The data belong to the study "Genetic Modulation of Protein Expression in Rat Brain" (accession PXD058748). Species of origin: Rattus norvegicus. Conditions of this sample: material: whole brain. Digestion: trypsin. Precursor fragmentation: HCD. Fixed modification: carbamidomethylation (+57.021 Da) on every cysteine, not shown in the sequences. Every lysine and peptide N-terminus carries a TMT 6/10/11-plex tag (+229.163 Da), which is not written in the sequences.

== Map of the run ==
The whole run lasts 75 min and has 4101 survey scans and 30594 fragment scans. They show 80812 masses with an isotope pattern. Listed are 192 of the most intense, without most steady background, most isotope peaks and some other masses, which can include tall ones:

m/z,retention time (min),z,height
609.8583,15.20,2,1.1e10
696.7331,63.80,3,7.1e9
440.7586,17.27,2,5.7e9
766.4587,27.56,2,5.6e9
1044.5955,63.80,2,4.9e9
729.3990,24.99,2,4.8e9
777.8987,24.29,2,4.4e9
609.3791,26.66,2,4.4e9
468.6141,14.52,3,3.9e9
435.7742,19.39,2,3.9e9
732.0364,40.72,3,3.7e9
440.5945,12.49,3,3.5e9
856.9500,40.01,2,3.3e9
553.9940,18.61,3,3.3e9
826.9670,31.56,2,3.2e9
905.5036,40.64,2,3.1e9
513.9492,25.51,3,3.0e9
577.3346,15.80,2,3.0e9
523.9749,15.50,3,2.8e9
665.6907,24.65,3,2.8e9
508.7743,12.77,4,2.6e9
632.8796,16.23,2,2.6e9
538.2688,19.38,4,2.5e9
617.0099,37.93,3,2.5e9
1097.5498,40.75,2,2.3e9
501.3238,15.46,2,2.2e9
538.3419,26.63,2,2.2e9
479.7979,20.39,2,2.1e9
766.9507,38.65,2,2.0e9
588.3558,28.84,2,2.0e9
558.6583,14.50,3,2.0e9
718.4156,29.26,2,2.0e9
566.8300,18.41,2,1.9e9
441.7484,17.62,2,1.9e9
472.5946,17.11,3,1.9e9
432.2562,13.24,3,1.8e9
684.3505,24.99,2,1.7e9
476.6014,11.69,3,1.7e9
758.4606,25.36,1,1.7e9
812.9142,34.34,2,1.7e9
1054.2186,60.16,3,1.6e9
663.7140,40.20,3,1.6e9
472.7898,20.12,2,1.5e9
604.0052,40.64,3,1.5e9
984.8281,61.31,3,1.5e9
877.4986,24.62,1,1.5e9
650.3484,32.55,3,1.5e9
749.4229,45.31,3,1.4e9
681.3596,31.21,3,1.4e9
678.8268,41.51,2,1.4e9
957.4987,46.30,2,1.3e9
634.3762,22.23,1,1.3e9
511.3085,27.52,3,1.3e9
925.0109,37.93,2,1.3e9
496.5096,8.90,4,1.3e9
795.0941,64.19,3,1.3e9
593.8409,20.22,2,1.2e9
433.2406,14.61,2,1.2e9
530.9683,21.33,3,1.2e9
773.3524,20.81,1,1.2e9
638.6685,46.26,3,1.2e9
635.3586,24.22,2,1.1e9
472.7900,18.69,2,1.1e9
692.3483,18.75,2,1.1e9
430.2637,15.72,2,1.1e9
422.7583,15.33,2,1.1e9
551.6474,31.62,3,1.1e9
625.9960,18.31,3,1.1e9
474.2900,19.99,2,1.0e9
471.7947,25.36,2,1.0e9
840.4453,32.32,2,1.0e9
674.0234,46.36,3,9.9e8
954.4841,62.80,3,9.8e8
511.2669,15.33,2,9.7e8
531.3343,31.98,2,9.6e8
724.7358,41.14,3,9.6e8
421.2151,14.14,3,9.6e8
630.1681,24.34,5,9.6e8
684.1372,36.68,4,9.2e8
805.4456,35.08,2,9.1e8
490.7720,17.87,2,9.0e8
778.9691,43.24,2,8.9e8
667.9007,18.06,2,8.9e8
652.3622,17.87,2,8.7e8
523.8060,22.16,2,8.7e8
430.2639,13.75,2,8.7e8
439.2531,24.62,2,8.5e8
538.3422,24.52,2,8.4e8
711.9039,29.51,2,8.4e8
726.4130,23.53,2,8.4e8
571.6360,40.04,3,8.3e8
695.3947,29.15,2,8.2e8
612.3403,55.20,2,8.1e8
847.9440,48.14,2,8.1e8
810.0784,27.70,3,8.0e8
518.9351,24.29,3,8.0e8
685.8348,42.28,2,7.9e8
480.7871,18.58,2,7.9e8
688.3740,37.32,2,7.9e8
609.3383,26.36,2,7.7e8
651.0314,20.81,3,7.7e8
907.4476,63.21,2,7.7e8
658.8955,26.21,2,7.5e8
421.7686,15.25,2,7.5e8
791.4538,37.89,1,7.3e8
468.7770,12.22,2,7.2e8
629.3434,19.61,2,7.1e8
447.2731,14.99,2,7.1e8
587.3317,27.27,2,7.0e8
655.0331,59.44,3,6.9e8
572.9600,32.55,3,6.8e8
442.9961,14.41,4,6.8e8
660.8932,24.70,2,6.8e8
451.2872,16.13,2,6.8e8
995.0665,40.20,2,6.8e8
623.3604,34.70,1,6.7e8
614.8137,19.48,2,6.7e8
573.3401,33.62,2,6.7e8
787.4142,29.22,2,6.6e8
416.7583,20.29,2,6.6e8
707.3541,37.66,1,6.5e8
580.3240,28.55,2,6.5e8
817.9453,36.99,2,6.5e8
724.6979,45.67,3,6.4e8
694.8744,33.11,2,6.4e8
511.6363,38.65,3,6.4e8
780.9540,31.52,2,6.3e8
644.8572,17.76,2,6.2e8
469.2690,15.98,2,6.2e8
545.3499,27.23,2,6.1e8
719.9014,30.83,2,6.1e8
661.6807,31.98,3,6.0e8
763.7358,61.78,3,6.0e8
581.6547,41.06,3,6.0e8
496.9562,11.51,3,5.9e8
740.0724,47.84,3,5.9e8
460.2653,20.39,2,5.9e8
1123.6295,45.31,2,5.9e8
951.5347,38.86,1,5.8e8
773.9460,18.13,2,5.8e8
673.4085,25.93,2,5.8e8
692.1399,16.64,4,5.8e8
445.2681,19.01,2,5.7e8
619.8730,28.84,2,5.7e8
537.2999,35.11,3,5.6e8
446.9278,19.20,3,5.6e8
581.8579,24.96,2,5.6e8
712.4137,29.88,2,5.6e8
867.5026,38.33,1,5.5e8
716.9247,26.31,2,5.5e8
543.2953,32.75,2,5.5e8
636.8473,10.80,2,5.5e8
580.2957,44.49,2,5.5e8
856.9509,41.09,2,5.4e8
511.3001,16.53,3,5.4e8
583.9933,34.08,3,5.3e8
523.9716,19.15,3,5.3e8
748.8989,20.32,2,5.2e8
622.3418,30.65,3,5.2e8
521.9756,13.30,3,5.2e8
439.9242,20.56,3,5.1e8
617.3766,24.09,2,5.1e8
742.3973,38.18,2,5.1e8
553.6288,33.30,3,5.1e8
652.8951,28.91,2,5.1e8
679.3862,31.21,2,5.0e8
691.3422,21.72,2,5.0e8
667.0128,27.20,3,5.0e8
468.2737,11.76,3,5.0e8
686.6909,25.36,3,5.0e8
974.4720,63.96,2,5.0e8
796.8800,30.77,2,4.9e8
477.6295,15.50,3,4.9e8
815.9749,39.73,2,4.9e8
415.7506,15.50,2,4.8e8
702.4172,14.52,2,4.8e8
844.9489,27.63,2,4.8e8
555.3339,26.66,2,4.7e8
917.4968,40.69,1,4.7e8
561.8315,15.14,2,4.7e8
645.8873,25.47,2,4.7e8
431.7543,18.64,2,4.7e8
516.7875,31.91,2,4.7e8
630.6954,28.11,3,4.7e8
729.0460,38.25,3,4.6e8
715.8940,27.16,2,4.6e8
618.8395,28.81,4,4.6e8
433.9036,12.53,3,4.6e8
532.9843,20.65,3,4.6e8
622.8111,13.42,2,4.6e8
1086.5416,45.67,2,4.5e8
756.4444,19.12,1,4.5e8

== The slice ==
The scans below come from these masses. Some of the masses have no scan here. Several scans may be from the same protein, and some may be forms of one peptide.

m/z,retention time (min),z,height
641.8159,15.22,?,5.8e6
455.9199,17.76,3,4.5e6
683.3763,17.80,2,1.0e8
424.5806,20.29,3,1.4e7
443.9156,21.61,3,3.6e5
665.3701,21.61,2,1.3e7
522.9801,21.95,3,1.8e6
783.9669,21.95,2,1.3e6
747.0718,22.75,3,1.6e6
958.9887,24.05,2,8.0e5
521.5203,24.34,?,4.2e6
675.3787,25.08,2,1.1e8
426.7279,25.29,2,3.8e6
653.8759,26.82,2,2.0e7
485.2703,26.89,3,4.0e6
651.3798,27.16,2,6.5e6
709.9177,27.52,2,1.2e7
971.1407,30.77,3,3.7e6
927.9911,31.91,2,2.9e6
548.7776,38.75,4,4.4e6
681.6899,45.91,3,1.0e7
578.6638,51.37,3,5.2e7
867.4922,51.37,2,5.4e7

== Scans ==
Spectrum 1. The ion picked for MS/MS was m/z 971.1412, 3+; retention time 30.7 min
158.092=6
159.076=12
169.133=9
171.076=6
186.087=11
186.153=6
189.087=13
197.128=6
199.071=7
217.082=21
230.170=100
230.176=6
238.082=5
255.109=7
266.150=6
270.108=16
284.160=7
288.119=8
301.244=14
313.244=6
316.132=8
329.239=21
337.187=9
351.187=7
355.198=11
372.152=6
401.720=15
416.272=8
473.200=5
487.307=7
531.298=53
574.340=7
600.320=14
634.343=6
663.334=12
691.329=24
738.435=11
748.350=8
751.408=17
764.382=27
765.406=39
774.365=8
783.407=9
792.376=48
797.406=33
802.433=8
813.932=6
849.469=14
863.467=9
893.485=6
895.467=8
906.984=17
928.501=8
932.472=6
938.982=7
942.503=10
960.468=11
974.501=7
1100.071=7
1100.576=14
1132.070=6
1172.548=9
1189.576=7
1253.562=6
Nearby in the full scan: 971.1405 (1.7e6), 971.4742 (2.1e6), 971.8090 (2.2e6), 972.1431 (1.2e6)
Possible sequences:
  VSDCTPAM[Oxidation]EKPVSAVTDANASEAS: high, 90%
Source protein: Golgi reassembly stacking protein 2 (Gorasp2, A0A8I6A616)
What each peak is: 329.239 [b1]; 416.272 [b2]; 531.298 [b3]; 691.329 [b4]; 792.376 [b5]; 960.468 [b7]; 797.406 [b10 2+]; 895.467 [b12 2+]; 938.982 [b13 2+]; 974.501 [b14 2+]; 1132.070 [b17 2+]; 159.076 [y2-H2O]; 288.119 [y3-H2O]; 774.365 [b5-H2O]; 1172.548 [b9-CH4SO]; 301.244 [a1]; 663.334 [a4]; 764.382 [a5]; 932.472 [a7]; 266.150 [internal-PVS-H2O]; 284.160 [internal-PVS]; 316.132 [internal-PAM[Oxidation]]; 355.198 [internal-PVSA]; 372.152 [internal-DANA]; 634.343 [internal-M[Oxidation]EK]; 802.433 [internal-PAM[Oxidation]EK]; 230.170 [tag ion]

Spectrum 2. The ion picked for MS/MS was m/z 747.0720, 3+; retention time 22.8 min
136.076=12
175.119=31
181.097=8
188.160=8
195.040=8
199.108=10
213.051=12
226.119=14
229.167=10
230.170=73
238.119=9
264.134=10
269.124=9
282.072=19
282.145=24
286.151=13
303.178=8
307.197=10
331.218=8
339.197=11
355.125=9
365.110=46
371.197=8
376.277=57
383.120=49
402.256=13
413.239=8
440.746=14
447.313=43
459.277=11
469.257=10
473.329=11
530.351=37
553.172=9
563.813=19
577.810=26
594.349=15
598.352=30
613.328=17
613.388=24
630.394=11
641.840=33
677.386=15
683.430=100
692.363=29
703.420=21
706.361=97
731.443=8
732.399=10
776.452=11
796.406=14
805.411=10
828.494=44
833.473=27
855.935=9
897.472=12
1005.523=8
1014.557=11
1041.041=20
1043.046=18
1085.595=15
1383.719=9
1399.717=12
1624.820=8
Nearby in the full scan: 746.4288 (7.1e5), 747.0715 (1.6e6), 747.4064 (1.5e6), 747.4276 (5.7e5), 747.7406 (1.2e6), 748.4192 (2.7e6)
Possible sequences:
  TGARPQGGAEAGEPTTLLQR: very high, 99%
Source protein: Regulatory factor X5 (Rfx5, A0ABK0L0N8)
What each peak is: 175.119 [y1]; 303.178 [y2]; 630.394 [y5]; 731.443 [y6]; 828.494 [y7]; 1014.557 [y9]; 1085.595 [y10]; 1399.717 [y14]; 1624.820 [y16]; 331.218 [b1]; 459.277 [b3]; 577.810 [b10 2+]; 613.328 [b11 2+]; 641.840 [b12 2+]; 706.361 [b13 2+]; 805.411 [b15 2+]; 855.935 [b16 2+]; 286.151 [y2-NH3]; 598.352 [b4-NH3]; 440.746 [b7-NH3 2+]; 469.257 [b8-NH3 2+]; 796.406 [b15-H2O 2+]; 413.239 [internal-PTTL]; 230.170 [tag ion]

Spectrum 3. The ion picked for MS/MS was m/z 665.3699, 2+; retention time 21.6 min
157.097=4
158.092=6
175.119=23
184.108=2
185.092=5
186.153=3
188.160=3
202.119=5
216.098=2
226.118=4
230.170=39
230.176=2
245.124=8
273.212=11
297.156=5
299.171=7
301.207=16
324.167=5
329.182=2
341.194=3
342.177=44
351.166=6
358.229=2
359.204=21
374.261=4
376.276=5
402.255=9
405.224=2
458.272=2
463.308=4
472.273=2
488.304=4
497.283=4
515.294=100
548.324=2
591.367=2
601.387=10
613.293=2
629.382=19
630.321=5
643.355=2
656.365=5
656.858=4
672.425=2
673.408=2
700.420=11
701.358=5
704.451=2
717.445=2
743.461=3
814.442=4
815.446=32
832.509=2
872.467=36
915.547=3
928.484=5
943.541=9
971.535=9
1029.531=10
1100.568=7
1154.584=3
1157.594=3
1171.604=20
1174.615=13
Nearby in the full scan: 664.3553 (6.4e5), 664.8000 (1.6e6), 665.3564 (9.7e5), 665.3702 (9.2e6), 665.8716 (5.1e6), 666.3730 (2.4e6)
Possible sequences:
  ATNLADGVPSR: very high, 99%
Source protein: RCG47024 (rCG_47024, A6KUG9)
What each peak is: 175.119 [y1]; 359.204 [y3]; 458.272 [y4]; 515.294 [y5]; 630.321 [y6]; 701.358 [y7]; 814.442 [y8]; 928.484 [y9]; 1029.531 [y10]; 301.207 [b1]; 402.255 [b2]; 629.382 [b4]; 700.420 [b5]; 815.446 [b6]; 872.467 [b7]; 971.535 [b8]; 158.092 [y1-NH3]; 245.124 [y2-NH3]; 341.194 [y3-H2O]; 342.177 [y3-NH3]; 497.283 [y5-H2O]; 613.293 [y6-NH3]; 273.212 [a1]; 374.261 [a2]; 488.304 [a3]; 601.387 [a4]; 672.425 [a5]; 943.541 [a8]; 656.365 [parent-H2O 2+]; 656.858 [parent-NH3 2+]; 157.097 [internal-GV]; 185.092 [internal-PS]; 216.098 [internal-TN]; 299.171 [internal-NLA]; 329.182 [internal-TNL]; 230.170 [tag ion]

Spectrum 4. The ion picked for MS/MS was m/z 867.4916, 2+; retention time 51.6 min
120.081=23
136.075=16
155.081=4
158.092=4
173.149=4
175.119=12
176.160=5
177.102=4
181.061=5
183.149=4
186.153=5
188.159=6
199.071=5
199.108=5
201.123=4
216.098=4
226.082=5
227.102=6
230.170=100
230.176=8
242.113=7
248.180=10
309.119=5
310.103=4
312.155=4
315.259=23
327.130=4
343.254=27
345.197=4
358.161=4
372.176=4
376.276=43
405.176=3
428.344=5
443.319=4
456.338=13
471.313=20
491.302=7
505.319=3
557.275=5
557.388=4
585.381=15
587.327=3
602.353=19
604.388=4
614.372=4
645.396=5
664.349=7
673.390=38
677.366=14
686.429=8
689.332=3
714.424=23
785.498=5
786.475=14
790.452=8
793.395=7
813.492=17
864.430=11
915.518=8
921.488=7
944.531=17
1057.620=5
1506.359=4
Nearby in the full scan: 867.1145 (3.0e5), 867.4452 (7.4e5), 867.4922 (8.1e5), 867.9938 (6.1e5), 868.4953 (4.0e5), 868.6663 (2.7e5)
Possible sequences:
  LIEEVMIGEDK: very high, 99%
Source protein: T-complex protein 1 subunit beta (Cct2, Q5XIM9)
What each peak is: 376.276 [y1]; 491.302 [y2]; 677.366 [y4]; 790.452 [y5]; 921.488 [y6]; 343.254 [b1]; 456.338 [b2]; 585.381 [b3]; 714.424 [b4]; 813.492 [b5]; 944.531 [b6]; 1057.620 [b7]; 315.259 [a1]; 428.344 [a2]; 557.388 [a3]; 686.429 [a4]; 785.498 [a5]; 358.161 [internal-EEV]; 372.176 [internal-IEE]; 230.170 [tag ion]

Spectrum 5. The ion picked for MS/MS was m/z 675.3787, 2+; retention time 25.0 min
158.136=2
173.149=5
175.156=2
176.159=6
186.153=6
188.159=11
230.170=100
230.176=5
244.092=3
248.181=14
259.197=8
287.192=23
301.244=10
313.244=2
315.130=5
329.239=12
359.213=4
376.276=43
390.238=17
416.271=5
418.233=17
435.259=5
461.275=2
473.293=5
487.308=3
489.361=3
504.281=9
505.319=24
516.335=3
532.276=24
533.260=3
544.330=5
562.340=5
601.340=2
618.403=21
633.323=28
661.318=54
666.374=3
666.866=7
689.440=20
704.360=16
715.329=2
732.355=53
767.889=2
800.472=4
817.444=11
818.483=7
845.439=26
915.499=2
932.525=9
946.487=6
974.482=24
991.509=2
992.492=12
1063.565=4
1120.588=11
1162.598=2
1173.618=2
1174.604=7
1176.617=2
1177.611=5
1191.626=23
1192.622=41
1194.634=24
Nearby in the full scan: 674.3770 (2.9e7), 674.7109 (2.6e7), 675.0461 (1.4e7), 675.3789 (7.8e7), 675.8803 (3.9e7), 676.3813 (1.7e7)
Possible sequences:
  GMNEALEK: very high, 99%
Source protein: Neurofilament light polypeptide (Nefl, P19527)
What each peak is: 376.276 [y1]; 505.319 [y2]; 618.403 [y3]; 689.440 [y4]; 818.483 [y5]; 932.525 [y6]; 1063.565 [y7]; 287.192 [b1]; 418.233 [b2]; 532.276 [b3]; 661.318 [b4]; 732.355 [b5]; 845.439 [b6]; 974.482 [b7]; 487.308 [y2-H2O]; 800.472 [y5-H2O]; 915.499 [y6-NH3]; 715.329 [b5-NH3]; 259.197 [a1]; 390.238 [a2]; 504.281 [a3]; 633.323 [a4]; 704.360 [a5]; 817.444 [a6]; 946.487 [a7]; 666.374 [parent-H2O 2+]; 666.866 [parent-NH3 2+]; 244.092 [internal-NE]; 315.130 [internal-NEA]; 230.170 [tag ion]

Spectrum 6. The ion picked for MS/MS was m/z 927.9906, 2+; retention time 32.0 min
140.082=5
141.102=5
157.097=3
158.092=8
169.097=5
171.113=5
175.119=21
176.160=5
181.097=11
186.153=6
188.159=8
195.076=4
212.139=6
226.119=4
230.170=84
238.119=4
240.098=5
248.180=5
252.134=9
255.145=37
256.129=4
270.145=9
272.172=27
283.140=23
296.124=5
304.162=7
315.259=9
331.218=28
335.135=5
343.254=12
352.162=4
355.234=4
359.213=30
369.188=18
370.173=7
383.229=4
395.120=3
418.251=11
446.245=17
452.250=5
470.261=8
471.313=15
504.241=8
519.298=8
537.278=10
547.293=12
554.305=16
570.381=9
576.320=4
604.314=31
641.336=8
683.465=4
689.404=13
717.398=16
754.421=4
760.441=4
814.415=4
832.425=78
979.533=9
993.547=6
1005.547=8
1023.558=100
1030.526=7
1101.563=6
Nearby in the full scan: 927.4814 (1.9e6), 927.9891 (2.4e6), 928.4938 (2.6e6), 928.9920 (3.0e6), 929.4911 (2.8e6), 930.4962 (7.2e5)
Possible sequences:
  ESTGLDPTALSPANPR: very high, 99%
Source protein: Membrane-associated phosphatidylinositol transfer protein 3 (Pitpnm3, M0RDK4)
What each peak is: 175.119 [y1]; 272.172 [y2]; 554.305 [y5]; 641.336 [y6]; 754.421 [y7]; 1023.558 [y10]; 359.213 [b1]; 446.245 [b2]; 547.293 [b3]; 604.314 [b4]; 717.398 [b5]; 832.425 [b6]; 1030.526 [b8]; 1101.563 [b9]; 158.092 [y1-NH3]; 255.145 [y2-NH3]; 369.188 [y3-NH3]; 537.278 [y5-NH3]; 1005.547 [y10-H2O]; 814.415 [b6-H2O]; 331.218 [a1]; 418.251 [a2]; 519.298 [a3]; 576.320 [a4]; 689.404 [a5]; 141.102 [internal-PA-CO]; 169.097 [internal-PA]; 171.113 [internal-GL]; 238.119 [internal-SPA-H2O]; 252.134 [internal-PTA-H2O]; 256.129 [internal-SPA]; 270.145 [internal-PTA]; 283.140 [internal-PAN]; 370.173 [internal-SPAN]; 383.229 [internal-PTAL]; 470.261 [internal-PTALS]; 230.170 [tag ion]

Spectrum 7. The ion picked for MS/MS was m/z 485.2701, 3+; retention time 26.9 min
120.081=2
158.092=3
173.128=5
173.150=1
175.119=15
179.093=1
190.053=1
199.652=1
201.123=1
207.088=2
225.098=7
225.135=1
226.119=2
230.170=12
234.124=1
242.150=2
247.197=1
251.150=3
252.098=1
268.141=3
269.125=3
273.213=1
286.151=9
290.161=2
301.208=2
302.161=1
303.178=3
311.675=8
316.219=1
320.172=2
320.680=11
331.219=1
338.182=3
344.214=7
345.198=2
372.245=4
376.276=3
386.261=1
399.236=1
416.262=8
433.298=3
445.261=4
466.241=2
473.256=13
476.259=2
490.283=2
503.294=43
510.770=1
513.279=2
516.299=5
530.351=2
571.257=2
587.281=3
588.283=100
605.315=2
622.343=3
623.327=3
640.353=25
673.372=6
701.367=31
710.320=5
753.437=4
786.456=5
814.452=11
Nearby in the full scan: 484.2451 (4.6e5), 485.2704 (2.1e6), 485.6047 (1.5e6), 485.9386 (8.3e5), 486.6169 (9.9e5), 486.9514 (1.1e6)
Possible sequences:
  NEDLLHSIQR: very high, 99%
Source protein: Janus kinase and microtubule-interacting protein 1 (Jakmip1, Q3SWS9)
What each peak is: 175.119 [y1]; 303.178 [y2]; 416.262 [y3]; 503.294 [y4]; 640.353 [y5]; 320.680 [y5 2+]; 753.437 [y6]; 344.214 [b1]; 473.256 [b2]; 588.283 [b3]; 701.367 [b4]; 814.452 [b5]; 476.259 [b6 2+]; 158.092 [y1-NH3]; 286.151 [y2-NH3]; 399.236 [y3-NH3]; 622.343 [y5-H2O]; 623.327 [y5-NH3]; 311.675 [y5-H2O 2+]; 571.257 [b3-NH3]; 510.770 [b7-H2O 2+]; 316.219 [a1]; 445.261 [a2]; 673.372 [a4]; 786.456 [a5]; 173.128 [internal-SI-CO]; 201.123 [internal-SI]; 207.088 [internal-HS-H2O]; 225.098 [internal-HS]; 242.150 [internal-IQ]; 251.150 [internal-LH]; 320.172 [internal-LHS-H2O]; 338.182 [internal-LHS]; 466.241 [internal-HSIQ]; 230.170 [tag ion]

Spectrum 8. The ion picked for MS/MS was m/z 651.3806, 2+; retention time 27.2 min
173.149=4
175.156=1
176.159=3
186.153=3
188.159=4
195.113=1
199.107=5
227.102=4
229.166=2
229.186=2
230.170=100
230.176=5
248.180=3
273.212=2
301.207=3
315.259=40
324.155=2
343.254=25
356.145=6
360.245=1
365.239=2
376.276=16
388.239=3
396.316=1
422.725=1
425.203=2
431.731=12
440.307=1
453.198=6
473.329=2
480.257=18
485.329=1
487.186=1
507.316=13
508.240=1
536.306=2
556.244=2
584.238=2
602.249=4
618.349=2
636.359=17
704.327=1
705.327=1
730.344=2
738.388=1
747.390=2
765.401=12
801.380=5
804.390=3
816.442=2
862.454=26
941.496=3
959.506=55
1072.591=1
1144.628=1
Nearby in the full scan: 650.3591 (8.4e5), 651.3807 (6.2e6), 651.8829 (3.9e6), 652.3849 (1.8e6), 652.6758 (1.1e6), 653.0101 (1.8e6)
Possible sequences:
  IPPEEMK: very high, 99%
Source protein: Cytoplasmic dynein 1 light intermediate chain 1 (Dync1li1, Q9QXU8)
What each peak is: 376.276 [y1]; 507.316 [y2]; 636.359 [y3]; 765.401 [y4]; 862.454 [y5]; 431.731 [y5 2+]; 959.506 [y6]; 480.257 [y6 2+]; 343.254 [b1]; 440.307 [b2]; 618.349 [y3-H2O]; 747.390 [y4-H2O]; 422.725 [y5-H2O 2+]; 941.496 [y6-H2O]; 315.259 [a1]; 195.113 [internal-PP]; 199.107 [internal-PE-CO]; 227.102 [internal-PE]; 324.155 [internal-PPE]; 356.145 [internal-PEE]; 453.198 [internal-PPEE]; 487.186 [internal-PEEM]; 584.238 [internal-PPEEM]; 230.170 [tag ion]

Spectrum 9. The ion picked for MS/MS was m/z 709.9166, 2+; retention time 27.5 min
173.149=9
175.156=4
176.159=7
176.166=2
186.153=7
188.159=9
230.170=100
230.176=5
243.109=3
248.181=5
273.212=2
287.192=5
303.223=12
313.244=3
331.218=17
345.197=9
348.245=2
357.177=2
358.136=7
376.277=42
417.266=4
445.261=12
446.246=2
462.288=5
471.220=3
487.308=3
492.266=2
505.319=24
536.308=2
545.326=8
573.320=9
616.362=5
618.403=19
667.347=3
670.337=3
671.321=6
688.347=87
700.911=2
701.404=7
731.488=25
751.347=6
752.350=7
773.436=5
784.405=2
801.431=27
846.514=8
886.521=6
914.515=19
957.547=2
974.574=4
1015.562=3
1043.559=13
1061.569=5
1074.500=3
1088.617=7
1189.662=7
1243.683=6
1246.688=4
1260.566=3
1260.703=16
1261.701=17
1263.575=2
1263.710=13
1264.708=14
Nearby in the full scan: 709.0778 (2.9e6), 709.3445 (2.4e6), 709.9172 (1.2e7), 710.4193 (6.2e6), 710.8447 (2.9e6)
Possible sequences:
  TNQDLLEK: very high, 99%
Source protein: Janus kinase and microtubule-interacting protein 1 (Jakmip1, Q3SWS9)
What each peak is: 376.277 [y1]; 505.319 [y2]; 618.403 [y3]; 731.488 [y4]; 846.514 [y5]; 974.574 [y6]; 1088.617 [y7]; 331.218 [b1]; 445.261 [b2]; 573.320 [b3]; 688.347 [b4]; 801.431 [b5]; 914.515 [b6]; 1043.559 [b7]; 487.308 [y2-H2O]; 957.547 [y6-NH3]; 670.337 [b4-H2O]; 671.321 [b4-NH3]; 784.405 [b5-NH3]; 303.223 [a1]; 417.266 [a2]; 545.326 [a3]; 773.436 [a5]; 886.521 [a6]; 1015.562 [a7]; 700.911 [parent-H2O 2+]; 701.404 [parent-NH3 2+]; 243.109 [internal-NQ]; 357.177 [internal-QDL]; 358.136 [internal-NQD]; 471.220 [internal-NQDL]; 230.170 [tag ion]

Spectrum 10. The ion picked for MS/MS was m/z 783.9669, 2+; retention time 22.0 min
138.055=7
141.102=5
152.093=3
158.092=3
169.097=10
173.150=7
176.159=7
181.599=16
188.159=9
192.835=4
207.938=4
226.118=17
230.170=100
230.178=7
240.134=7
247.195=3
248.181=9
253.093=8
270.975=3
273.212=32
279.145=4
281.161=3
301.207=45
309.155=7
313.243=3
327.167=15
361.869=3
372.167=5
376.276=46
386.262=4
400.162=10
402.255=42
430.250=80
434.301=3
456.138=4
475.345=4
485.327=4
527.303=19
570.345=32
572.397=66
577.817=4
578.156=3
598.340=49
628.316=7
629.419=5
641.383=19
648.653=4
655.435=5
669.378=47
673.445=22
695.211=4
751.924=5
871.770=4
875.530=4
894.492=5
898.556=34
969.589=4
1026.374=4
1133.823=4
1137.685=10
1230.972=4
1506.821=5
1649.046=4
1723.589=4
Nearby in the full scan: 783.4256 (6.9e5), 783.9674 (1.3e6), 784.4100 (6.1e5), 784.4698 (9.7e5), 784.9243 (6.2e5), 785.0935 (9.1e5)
Possible sequences:
  AEPAAPQTPVK: very high, 99%
Source protein: Myosin light chain 6B like 1 (Myl6bl1, D3ZHA7)
What each peak is: 376.276 [y1]; 475.345 [y2]; 572.397 [y3]; 673.445 [y4]; 898.556 [y6]; 969.589 [y7]; 1137.685 [y9]; 301.207 [b1]; 430.250 [b2]; 527.303 [b3]; 598.340 [b4]; 669.378 [b5]; 894.492 [b7]; 655.435 [y4-H2O]; 273.212 [a1]; 402.255 [a2]; 570.345 [a4]; 641.383 [a5]; 141.102 [internal-PA-CO]; 169.097 [internal-PA]; 226.118 [internal-PQ]; 240.134 [internal-PAA]; 309.155 [internal-PQT-H2O]; 327.167 [internal-PQT]; 230.170 [tag ion]

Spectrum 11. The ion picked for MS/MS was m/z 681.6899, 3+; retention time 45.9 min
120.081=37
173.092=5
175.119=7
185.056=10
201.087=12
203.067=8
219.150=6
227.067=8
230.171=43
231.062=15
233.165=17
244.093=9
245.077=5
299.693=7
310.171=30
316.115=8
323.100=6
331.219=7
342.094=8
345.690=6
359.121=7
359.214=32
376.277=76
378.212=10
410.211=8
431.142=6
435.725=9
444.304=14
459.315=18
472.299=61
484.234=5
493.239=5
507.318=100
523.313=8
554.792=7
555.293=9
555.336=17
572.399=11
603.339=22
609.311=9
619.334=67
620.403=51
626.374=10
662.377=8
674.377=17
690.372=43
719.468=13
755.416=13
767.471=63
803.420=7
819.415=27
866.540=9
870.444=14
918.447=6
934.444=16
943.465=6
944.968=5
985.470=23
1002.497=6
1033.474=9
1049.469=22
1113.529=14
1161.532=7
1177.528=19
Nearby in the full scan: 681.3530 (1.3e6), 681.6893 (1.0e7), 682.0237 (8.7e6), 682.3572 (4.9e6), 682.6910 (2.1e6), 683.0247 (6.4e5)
Possible sequences:
  EIM[Oxidation]AEDDQVFLMK: very high, 99%
Source protein: Cytoplasmic dynein 1 light intermediate chain 1 (Dync1li1, Q9QXU8)
What each peak is: 376.277 [y1]; 507.318 [y2]; 620.403 [y3]; 767.471 [y4]; 866.540 [y5]; 359.214 [b1]; 472.299 [b2]; 619.334 [b3]; 690.372 [b4]; 819.415 [b5]; 934.444 [b6]; 1049.469 [b7]; 1177.528 [b8]; 555.336 [b3-CH4SO]; 626.374 [b4-CH4SO]; 755.416 [b5-CH4SO]; 870.444 [b6-CH4SO]; 985.470 [b7-CH4SO]; 1113.529 [b8-CH4SO]; 331.219 [a1]; 444.304 [a2]; 662.377 [a4]; 173.092 [internal-AE-CO]; 201.087 [internal-AE]; 203.067 [internal-DD-CO]; 227.067 [internal-ED-H2O]; 231.062 [internal-DD]; 244.093 [internal-DQ]; 245.077 [internal-ED]; 316.115 [internal-AED]; 359.121 [internal-DDQ]; 431.142 [internal-AEDD]; 120.081 [immonium F]; 230.171 [tag ion]

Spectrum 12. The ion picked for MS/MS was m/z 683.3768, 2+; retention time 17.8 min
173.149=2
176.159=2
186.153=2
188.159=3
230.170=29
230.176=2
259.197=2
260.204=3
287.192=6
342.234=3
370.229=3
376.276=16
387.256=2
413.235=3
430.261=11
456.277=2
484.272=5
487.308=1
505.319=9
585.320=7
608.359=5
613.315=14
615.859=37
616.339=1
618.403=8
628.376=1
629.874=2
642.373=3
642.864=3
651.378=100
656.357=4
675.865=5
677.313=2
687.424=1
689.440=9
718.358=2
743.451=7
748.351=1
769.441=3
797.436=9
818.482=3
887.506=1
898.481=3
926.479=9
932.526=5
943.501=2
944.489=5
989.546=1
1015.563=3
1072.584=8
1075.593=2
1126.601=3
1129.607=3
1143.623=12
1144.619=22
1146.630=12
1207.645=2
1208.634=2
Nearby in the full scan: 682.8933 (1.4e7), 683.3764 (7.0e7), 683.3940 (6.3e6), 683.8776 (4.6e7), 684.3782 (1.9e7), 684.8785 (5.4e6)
Compared with scan 5, this peptide measures about 16.00 Da heavier. Shared peaks include scan 5's b1, y1, y2, y3, y4, y5 and y6. Shifted by that mass: scan 5's b4 to 677.313, b5 to 748.351.
Possible sequences:
  GM[Oxidation]NEALEK: high, 90%
Source protein: Neurofilament light polypeptide (Nefl, P19527)
What each peak is: 376.276 [y1]; 505.319 [y2]; 618.403 [y3]; 689.440 [y4]; 818.482 [y5]; 932.526 [y6]; 287.192 [b1]; 677.313 [b4]; 748.351 [b5]; 487.308 [y2-H2O]; 1015.563 [y7-CH4SO]; 370.229 [b2-CH4SO]; 484.272 [b3-CH4SO]; 613.315 [b4-CH4SO]; 797.436 [b6-CH4SO]; 926.479 [b7-CH4SO]; 259.197 [a1]; 651.378 [parent-CH4SO 2+]; 230.170 [tag ion]

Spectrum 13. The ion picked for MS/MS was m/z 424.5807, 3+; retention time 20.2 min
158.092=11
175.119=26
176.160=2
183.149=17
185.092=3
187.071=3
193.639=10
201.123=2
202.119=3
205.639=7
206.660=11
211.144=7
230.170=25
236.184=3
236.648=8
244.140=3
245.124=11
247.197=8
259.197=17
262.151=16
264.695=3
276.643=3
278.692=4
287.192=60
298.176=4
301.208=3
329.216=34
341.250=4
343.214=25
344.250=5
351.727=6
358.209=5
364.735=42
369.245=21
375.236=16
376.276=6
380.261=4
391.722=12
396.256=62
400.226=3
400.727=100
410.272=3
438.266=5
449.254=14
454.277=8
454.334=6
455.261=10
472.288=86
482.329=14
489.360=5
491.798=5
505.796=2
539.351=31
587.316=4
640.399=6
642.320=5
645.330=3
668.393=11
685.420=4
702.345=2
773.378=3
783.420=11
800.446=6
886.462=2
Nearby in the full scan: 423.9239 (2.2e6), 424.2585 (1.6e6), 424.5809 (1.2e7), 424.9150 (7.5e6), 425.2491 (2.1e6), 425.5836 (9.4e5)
Possible sequences:
  RLGEDPLSR: very high, 99%
Source protein: Eukaryotic translation initiation factor 3 subunit A (Eif3a, Q1JU68)
What each peak is: 175.119 [y1]; 262.151 [y2]; 375.236 [y3]; 472.288 [y4]; 236.648 [y4 2+]; 587.316 [y5]; 773.378 [y7]; 886.462 [y8]; 193.639 [b1 2+]; 278.692 [b3 2+]; 685.420 [b4]; 343.214 [b4 2+]; 800.446 [b5]; 400.727 [b5 2+]; 449.254 [b6 2+]; 505.796 [b7 2+]; 158.092 [y1-NH3]; 244.140 [y2-H2O]; 245.124 [y2-NH3]; 358.209 [y3-NH3]; 454.277 [y4-H2O]; 455.261 [y4-NH3]; 482.329 [b2-NH3]; 539.351 [b3-NH3]; 668.393 [b4-NH3]; 783.420 [b5-NH3]; 391.722 [b5-H2O 2+]; 183.149 [internal-PL-CO]; 187.071 [internal-GE]; 201.123 [internal-LS]; 211.144 [internal-PL]; 298.176 [internal-PLS]; 230.170 [tag ion]

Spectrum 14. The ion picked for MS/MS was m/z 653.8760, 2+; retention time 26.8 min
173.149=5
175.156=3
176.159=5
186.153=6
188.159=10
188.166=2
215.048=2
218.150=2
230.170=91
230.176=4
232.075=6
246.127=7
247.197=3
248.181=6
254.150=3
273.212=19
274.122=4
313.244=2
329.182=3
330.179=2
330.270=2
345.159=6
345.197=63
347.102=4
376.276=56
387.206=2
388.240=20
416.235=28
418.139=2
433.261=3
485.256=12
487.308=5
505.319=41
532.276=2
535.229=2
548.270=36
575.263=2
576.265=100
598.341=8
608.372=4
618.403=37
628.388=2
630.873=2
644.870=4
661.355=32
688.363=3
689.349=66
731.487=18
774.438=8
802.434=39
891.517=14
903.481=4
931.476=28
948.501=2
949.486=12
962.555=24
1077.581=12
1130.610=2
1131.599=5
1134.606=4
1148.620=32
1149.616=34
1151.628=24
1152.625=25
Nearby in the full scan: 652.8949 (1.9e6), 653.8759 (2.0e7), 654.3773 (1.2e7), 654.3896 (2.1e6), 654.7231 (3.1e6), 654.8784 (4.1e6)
Possible sequences:
  DACIIEK: very high, 99%
Source protein: Cytochrome c oxidase copper chaperone (Cox17, Q76MV3)
What each peak is: 376.276 [y1]; 505.319 [y2]; 618.403 [y3]; 731.487 [y4]; 891.517 [y5]; 962.555 [y6]; 345.197 [b1]; 416.235 [b2]; 576.265 [b3]; 689.349 [b4]; 802.434 [b5]; 931.476 [b6]; 487.308 [y2-H2O]; 388.240 [a2]; 548.270 [a3]; 661.355 [a4]; 774.438 [a5]; 903.481 [a6]; 644.870 [parent-H2O 2+]; 232.075 [internal-AC]; 246.127 [internal-CI-CO]; 274.122 [internal-CI]; 345.159 [internal-ACI]; 387.206 [internal-CII]; 230.170 [tag ion]

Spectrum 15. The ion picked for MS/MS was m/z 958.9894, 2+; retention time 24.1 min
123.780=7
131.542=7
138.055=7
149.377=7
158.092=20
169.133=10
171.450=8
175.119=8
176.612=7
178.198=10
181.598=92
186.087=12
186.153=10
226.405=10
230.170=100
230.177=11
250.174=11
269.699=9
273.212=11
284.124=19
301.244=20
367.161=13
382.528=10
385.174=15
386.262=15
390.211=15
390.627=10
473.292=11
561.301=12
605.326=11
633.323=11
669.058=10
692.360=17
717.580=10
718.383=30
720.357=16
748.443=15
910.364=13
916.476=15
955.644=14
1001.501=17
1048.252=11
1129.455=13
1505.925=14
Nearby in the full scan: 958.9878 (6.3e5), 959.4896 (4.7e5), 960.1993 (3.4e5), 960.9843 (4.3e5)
Possible sequences:
  VGSCSPVPADTVQTGGR: very high, 99%
Source protein: non-specific serine/threonine protein kinase (Ulk2, A0A8I6ALB0)
What each peak is: 175.119 [y1]; 390.211 [y4]; 718.383 [y7]; 1001.501 [y10]; 386.262 [b2]; 473.292 [b3]; 633.323 [b4]; 720.357 [b5]; 916.476 [b7]; 158.092 [y1-NH3]; 301.244 [a1]; 605.326 [a4]; 692.360 [a5]; 284.124 [internal-PAD]; 385.174 [internal-PADT]; 230.170 [tag ion]

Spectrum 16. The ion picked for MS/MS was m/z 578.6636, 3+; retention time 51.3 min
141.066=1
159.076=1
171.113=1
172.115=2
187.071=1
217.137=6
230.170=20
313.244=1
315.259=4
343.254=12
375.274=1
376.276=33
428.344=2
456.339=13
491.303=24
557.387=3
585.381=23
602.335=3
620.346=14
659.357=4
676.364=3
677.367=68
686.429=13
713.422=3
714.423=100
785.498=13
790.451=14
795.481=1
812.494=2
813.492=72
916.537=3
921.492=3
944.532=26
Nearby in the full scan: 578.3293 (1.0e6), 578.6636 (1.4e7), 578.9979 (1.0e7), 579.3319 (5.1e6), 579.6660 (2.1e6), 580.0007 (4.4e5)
Same neutral mass as scan 4, in a different charge state and at about the same time. Shared peaks include that scan's b4, b5, b6, y1, y2, y4, y5 and y6.
Possible sequences:
  LIEEVMIGEDK: very high, 99%
Source protein: T-complex protein 1 subunit beta (Cct2, Q5XIM9)
What each peak is: 376.276 [y1]; 491.303 [y2]; 620.346 [y3]; 677.367 [y4]; 790.451 [y5]; 921.492 [y6]; 343.254 [b1]; 456.339 [b2]; 585.381 [b3]; 714.423 [b4]; 813.492 [b5]; 944.532 [b6]; 602.335 [y3-H2O]; 659.357 [y4-H2O]; 795.481 [b5-H2O]; 315.259 [a1]; 428.344 [a2]; 557.387 [a3]; 686.429 [a4]; 785.498 [a5]; 916.537 [a6]; 159.076 [internal-GE-CO]; 171.113 [internal-IG]; 187.071 [internal-GE]; 230.170 [tag ion]

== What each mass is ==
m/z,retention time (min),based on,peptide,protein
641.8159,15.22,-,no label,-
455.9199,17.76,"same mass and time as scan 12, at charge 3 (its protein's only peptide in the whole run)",GM[Oxidation]NEALEK,Nefl (rests on one peptide)
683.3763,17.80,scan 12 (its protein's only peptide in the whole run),GM[Oxidation]NEALEK,Nefl (rests on one peptide)
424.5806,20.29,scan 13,RLGEDPLSR,Eif3a
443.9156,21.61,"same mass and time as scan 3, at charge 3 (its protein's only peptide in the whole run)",ATNLADGVPSR,RCG47024 (A6KUG9) (rests on one peptide)
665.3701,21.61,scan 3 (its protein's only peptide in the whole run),ATNLADGVPSR,RCG47024 (A6KUG9) (rests on one peptide)
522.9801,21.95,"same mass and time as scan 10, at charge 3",AEPAAPQTPVK,Myl6bl1
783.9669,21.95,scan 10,AEPAAPQTPVK,Myl6bl1
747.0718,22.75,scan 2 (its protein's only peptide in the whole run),TGARPQGGAEAGEPTTLLQR,Rfx5 (rests on one peptide)
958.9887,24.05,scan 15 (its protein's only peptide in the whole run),VGSCSPVPADTVQTGGR,Ulk2 (rests on one peptide)
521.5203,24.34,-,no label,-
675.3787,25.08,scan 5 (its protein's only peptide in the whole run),GMNEALEK,Nefl (rests on one peptide)
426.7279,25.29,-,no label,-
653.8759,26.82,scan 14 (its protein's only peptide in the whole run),DACIIEK,Cox17 (rests on one peptide)
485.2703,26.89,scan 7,NEDLLHSIQR,Jakmip1
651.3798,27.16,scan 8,IPPEEMK,Dync1li1
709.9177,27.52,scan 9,TNQDLLEK,Jakmip1
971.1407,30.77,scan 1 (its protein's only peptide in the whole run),VSDCTPAM[Oxidation]EKPVSAVTDANASEAS,Gorasp2 (rests on one peptide)
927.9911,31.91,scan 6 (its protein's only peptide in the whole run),ESTGLDPTALSPANPR,Pitpnm3 (rests on one peptide)
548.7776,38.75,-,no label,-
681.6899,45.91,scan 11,EIM[Oxidation]AEDDQVFLMK,Dync1li1
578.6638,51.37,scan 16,LIEEVMIGEDK,Cct2
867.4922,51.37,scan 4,LIEEVMIGEDK,Cct2

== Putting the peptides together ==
- Scans 7 and 9: 2 peptides of Janus kinase and microtubule-interacting protein 1 (Jakmip1, Q3SWS9). These scans cover residues 343-352 and 562-569 of its 626 residues.
- Scans 8 and 11: 2 peptides of Cytoplasmic dynein 1 light intermediate chain 1 (Dync1li1, Q9QXU8). These scans cover residues 178-184 and 366-378 of its 523 residues.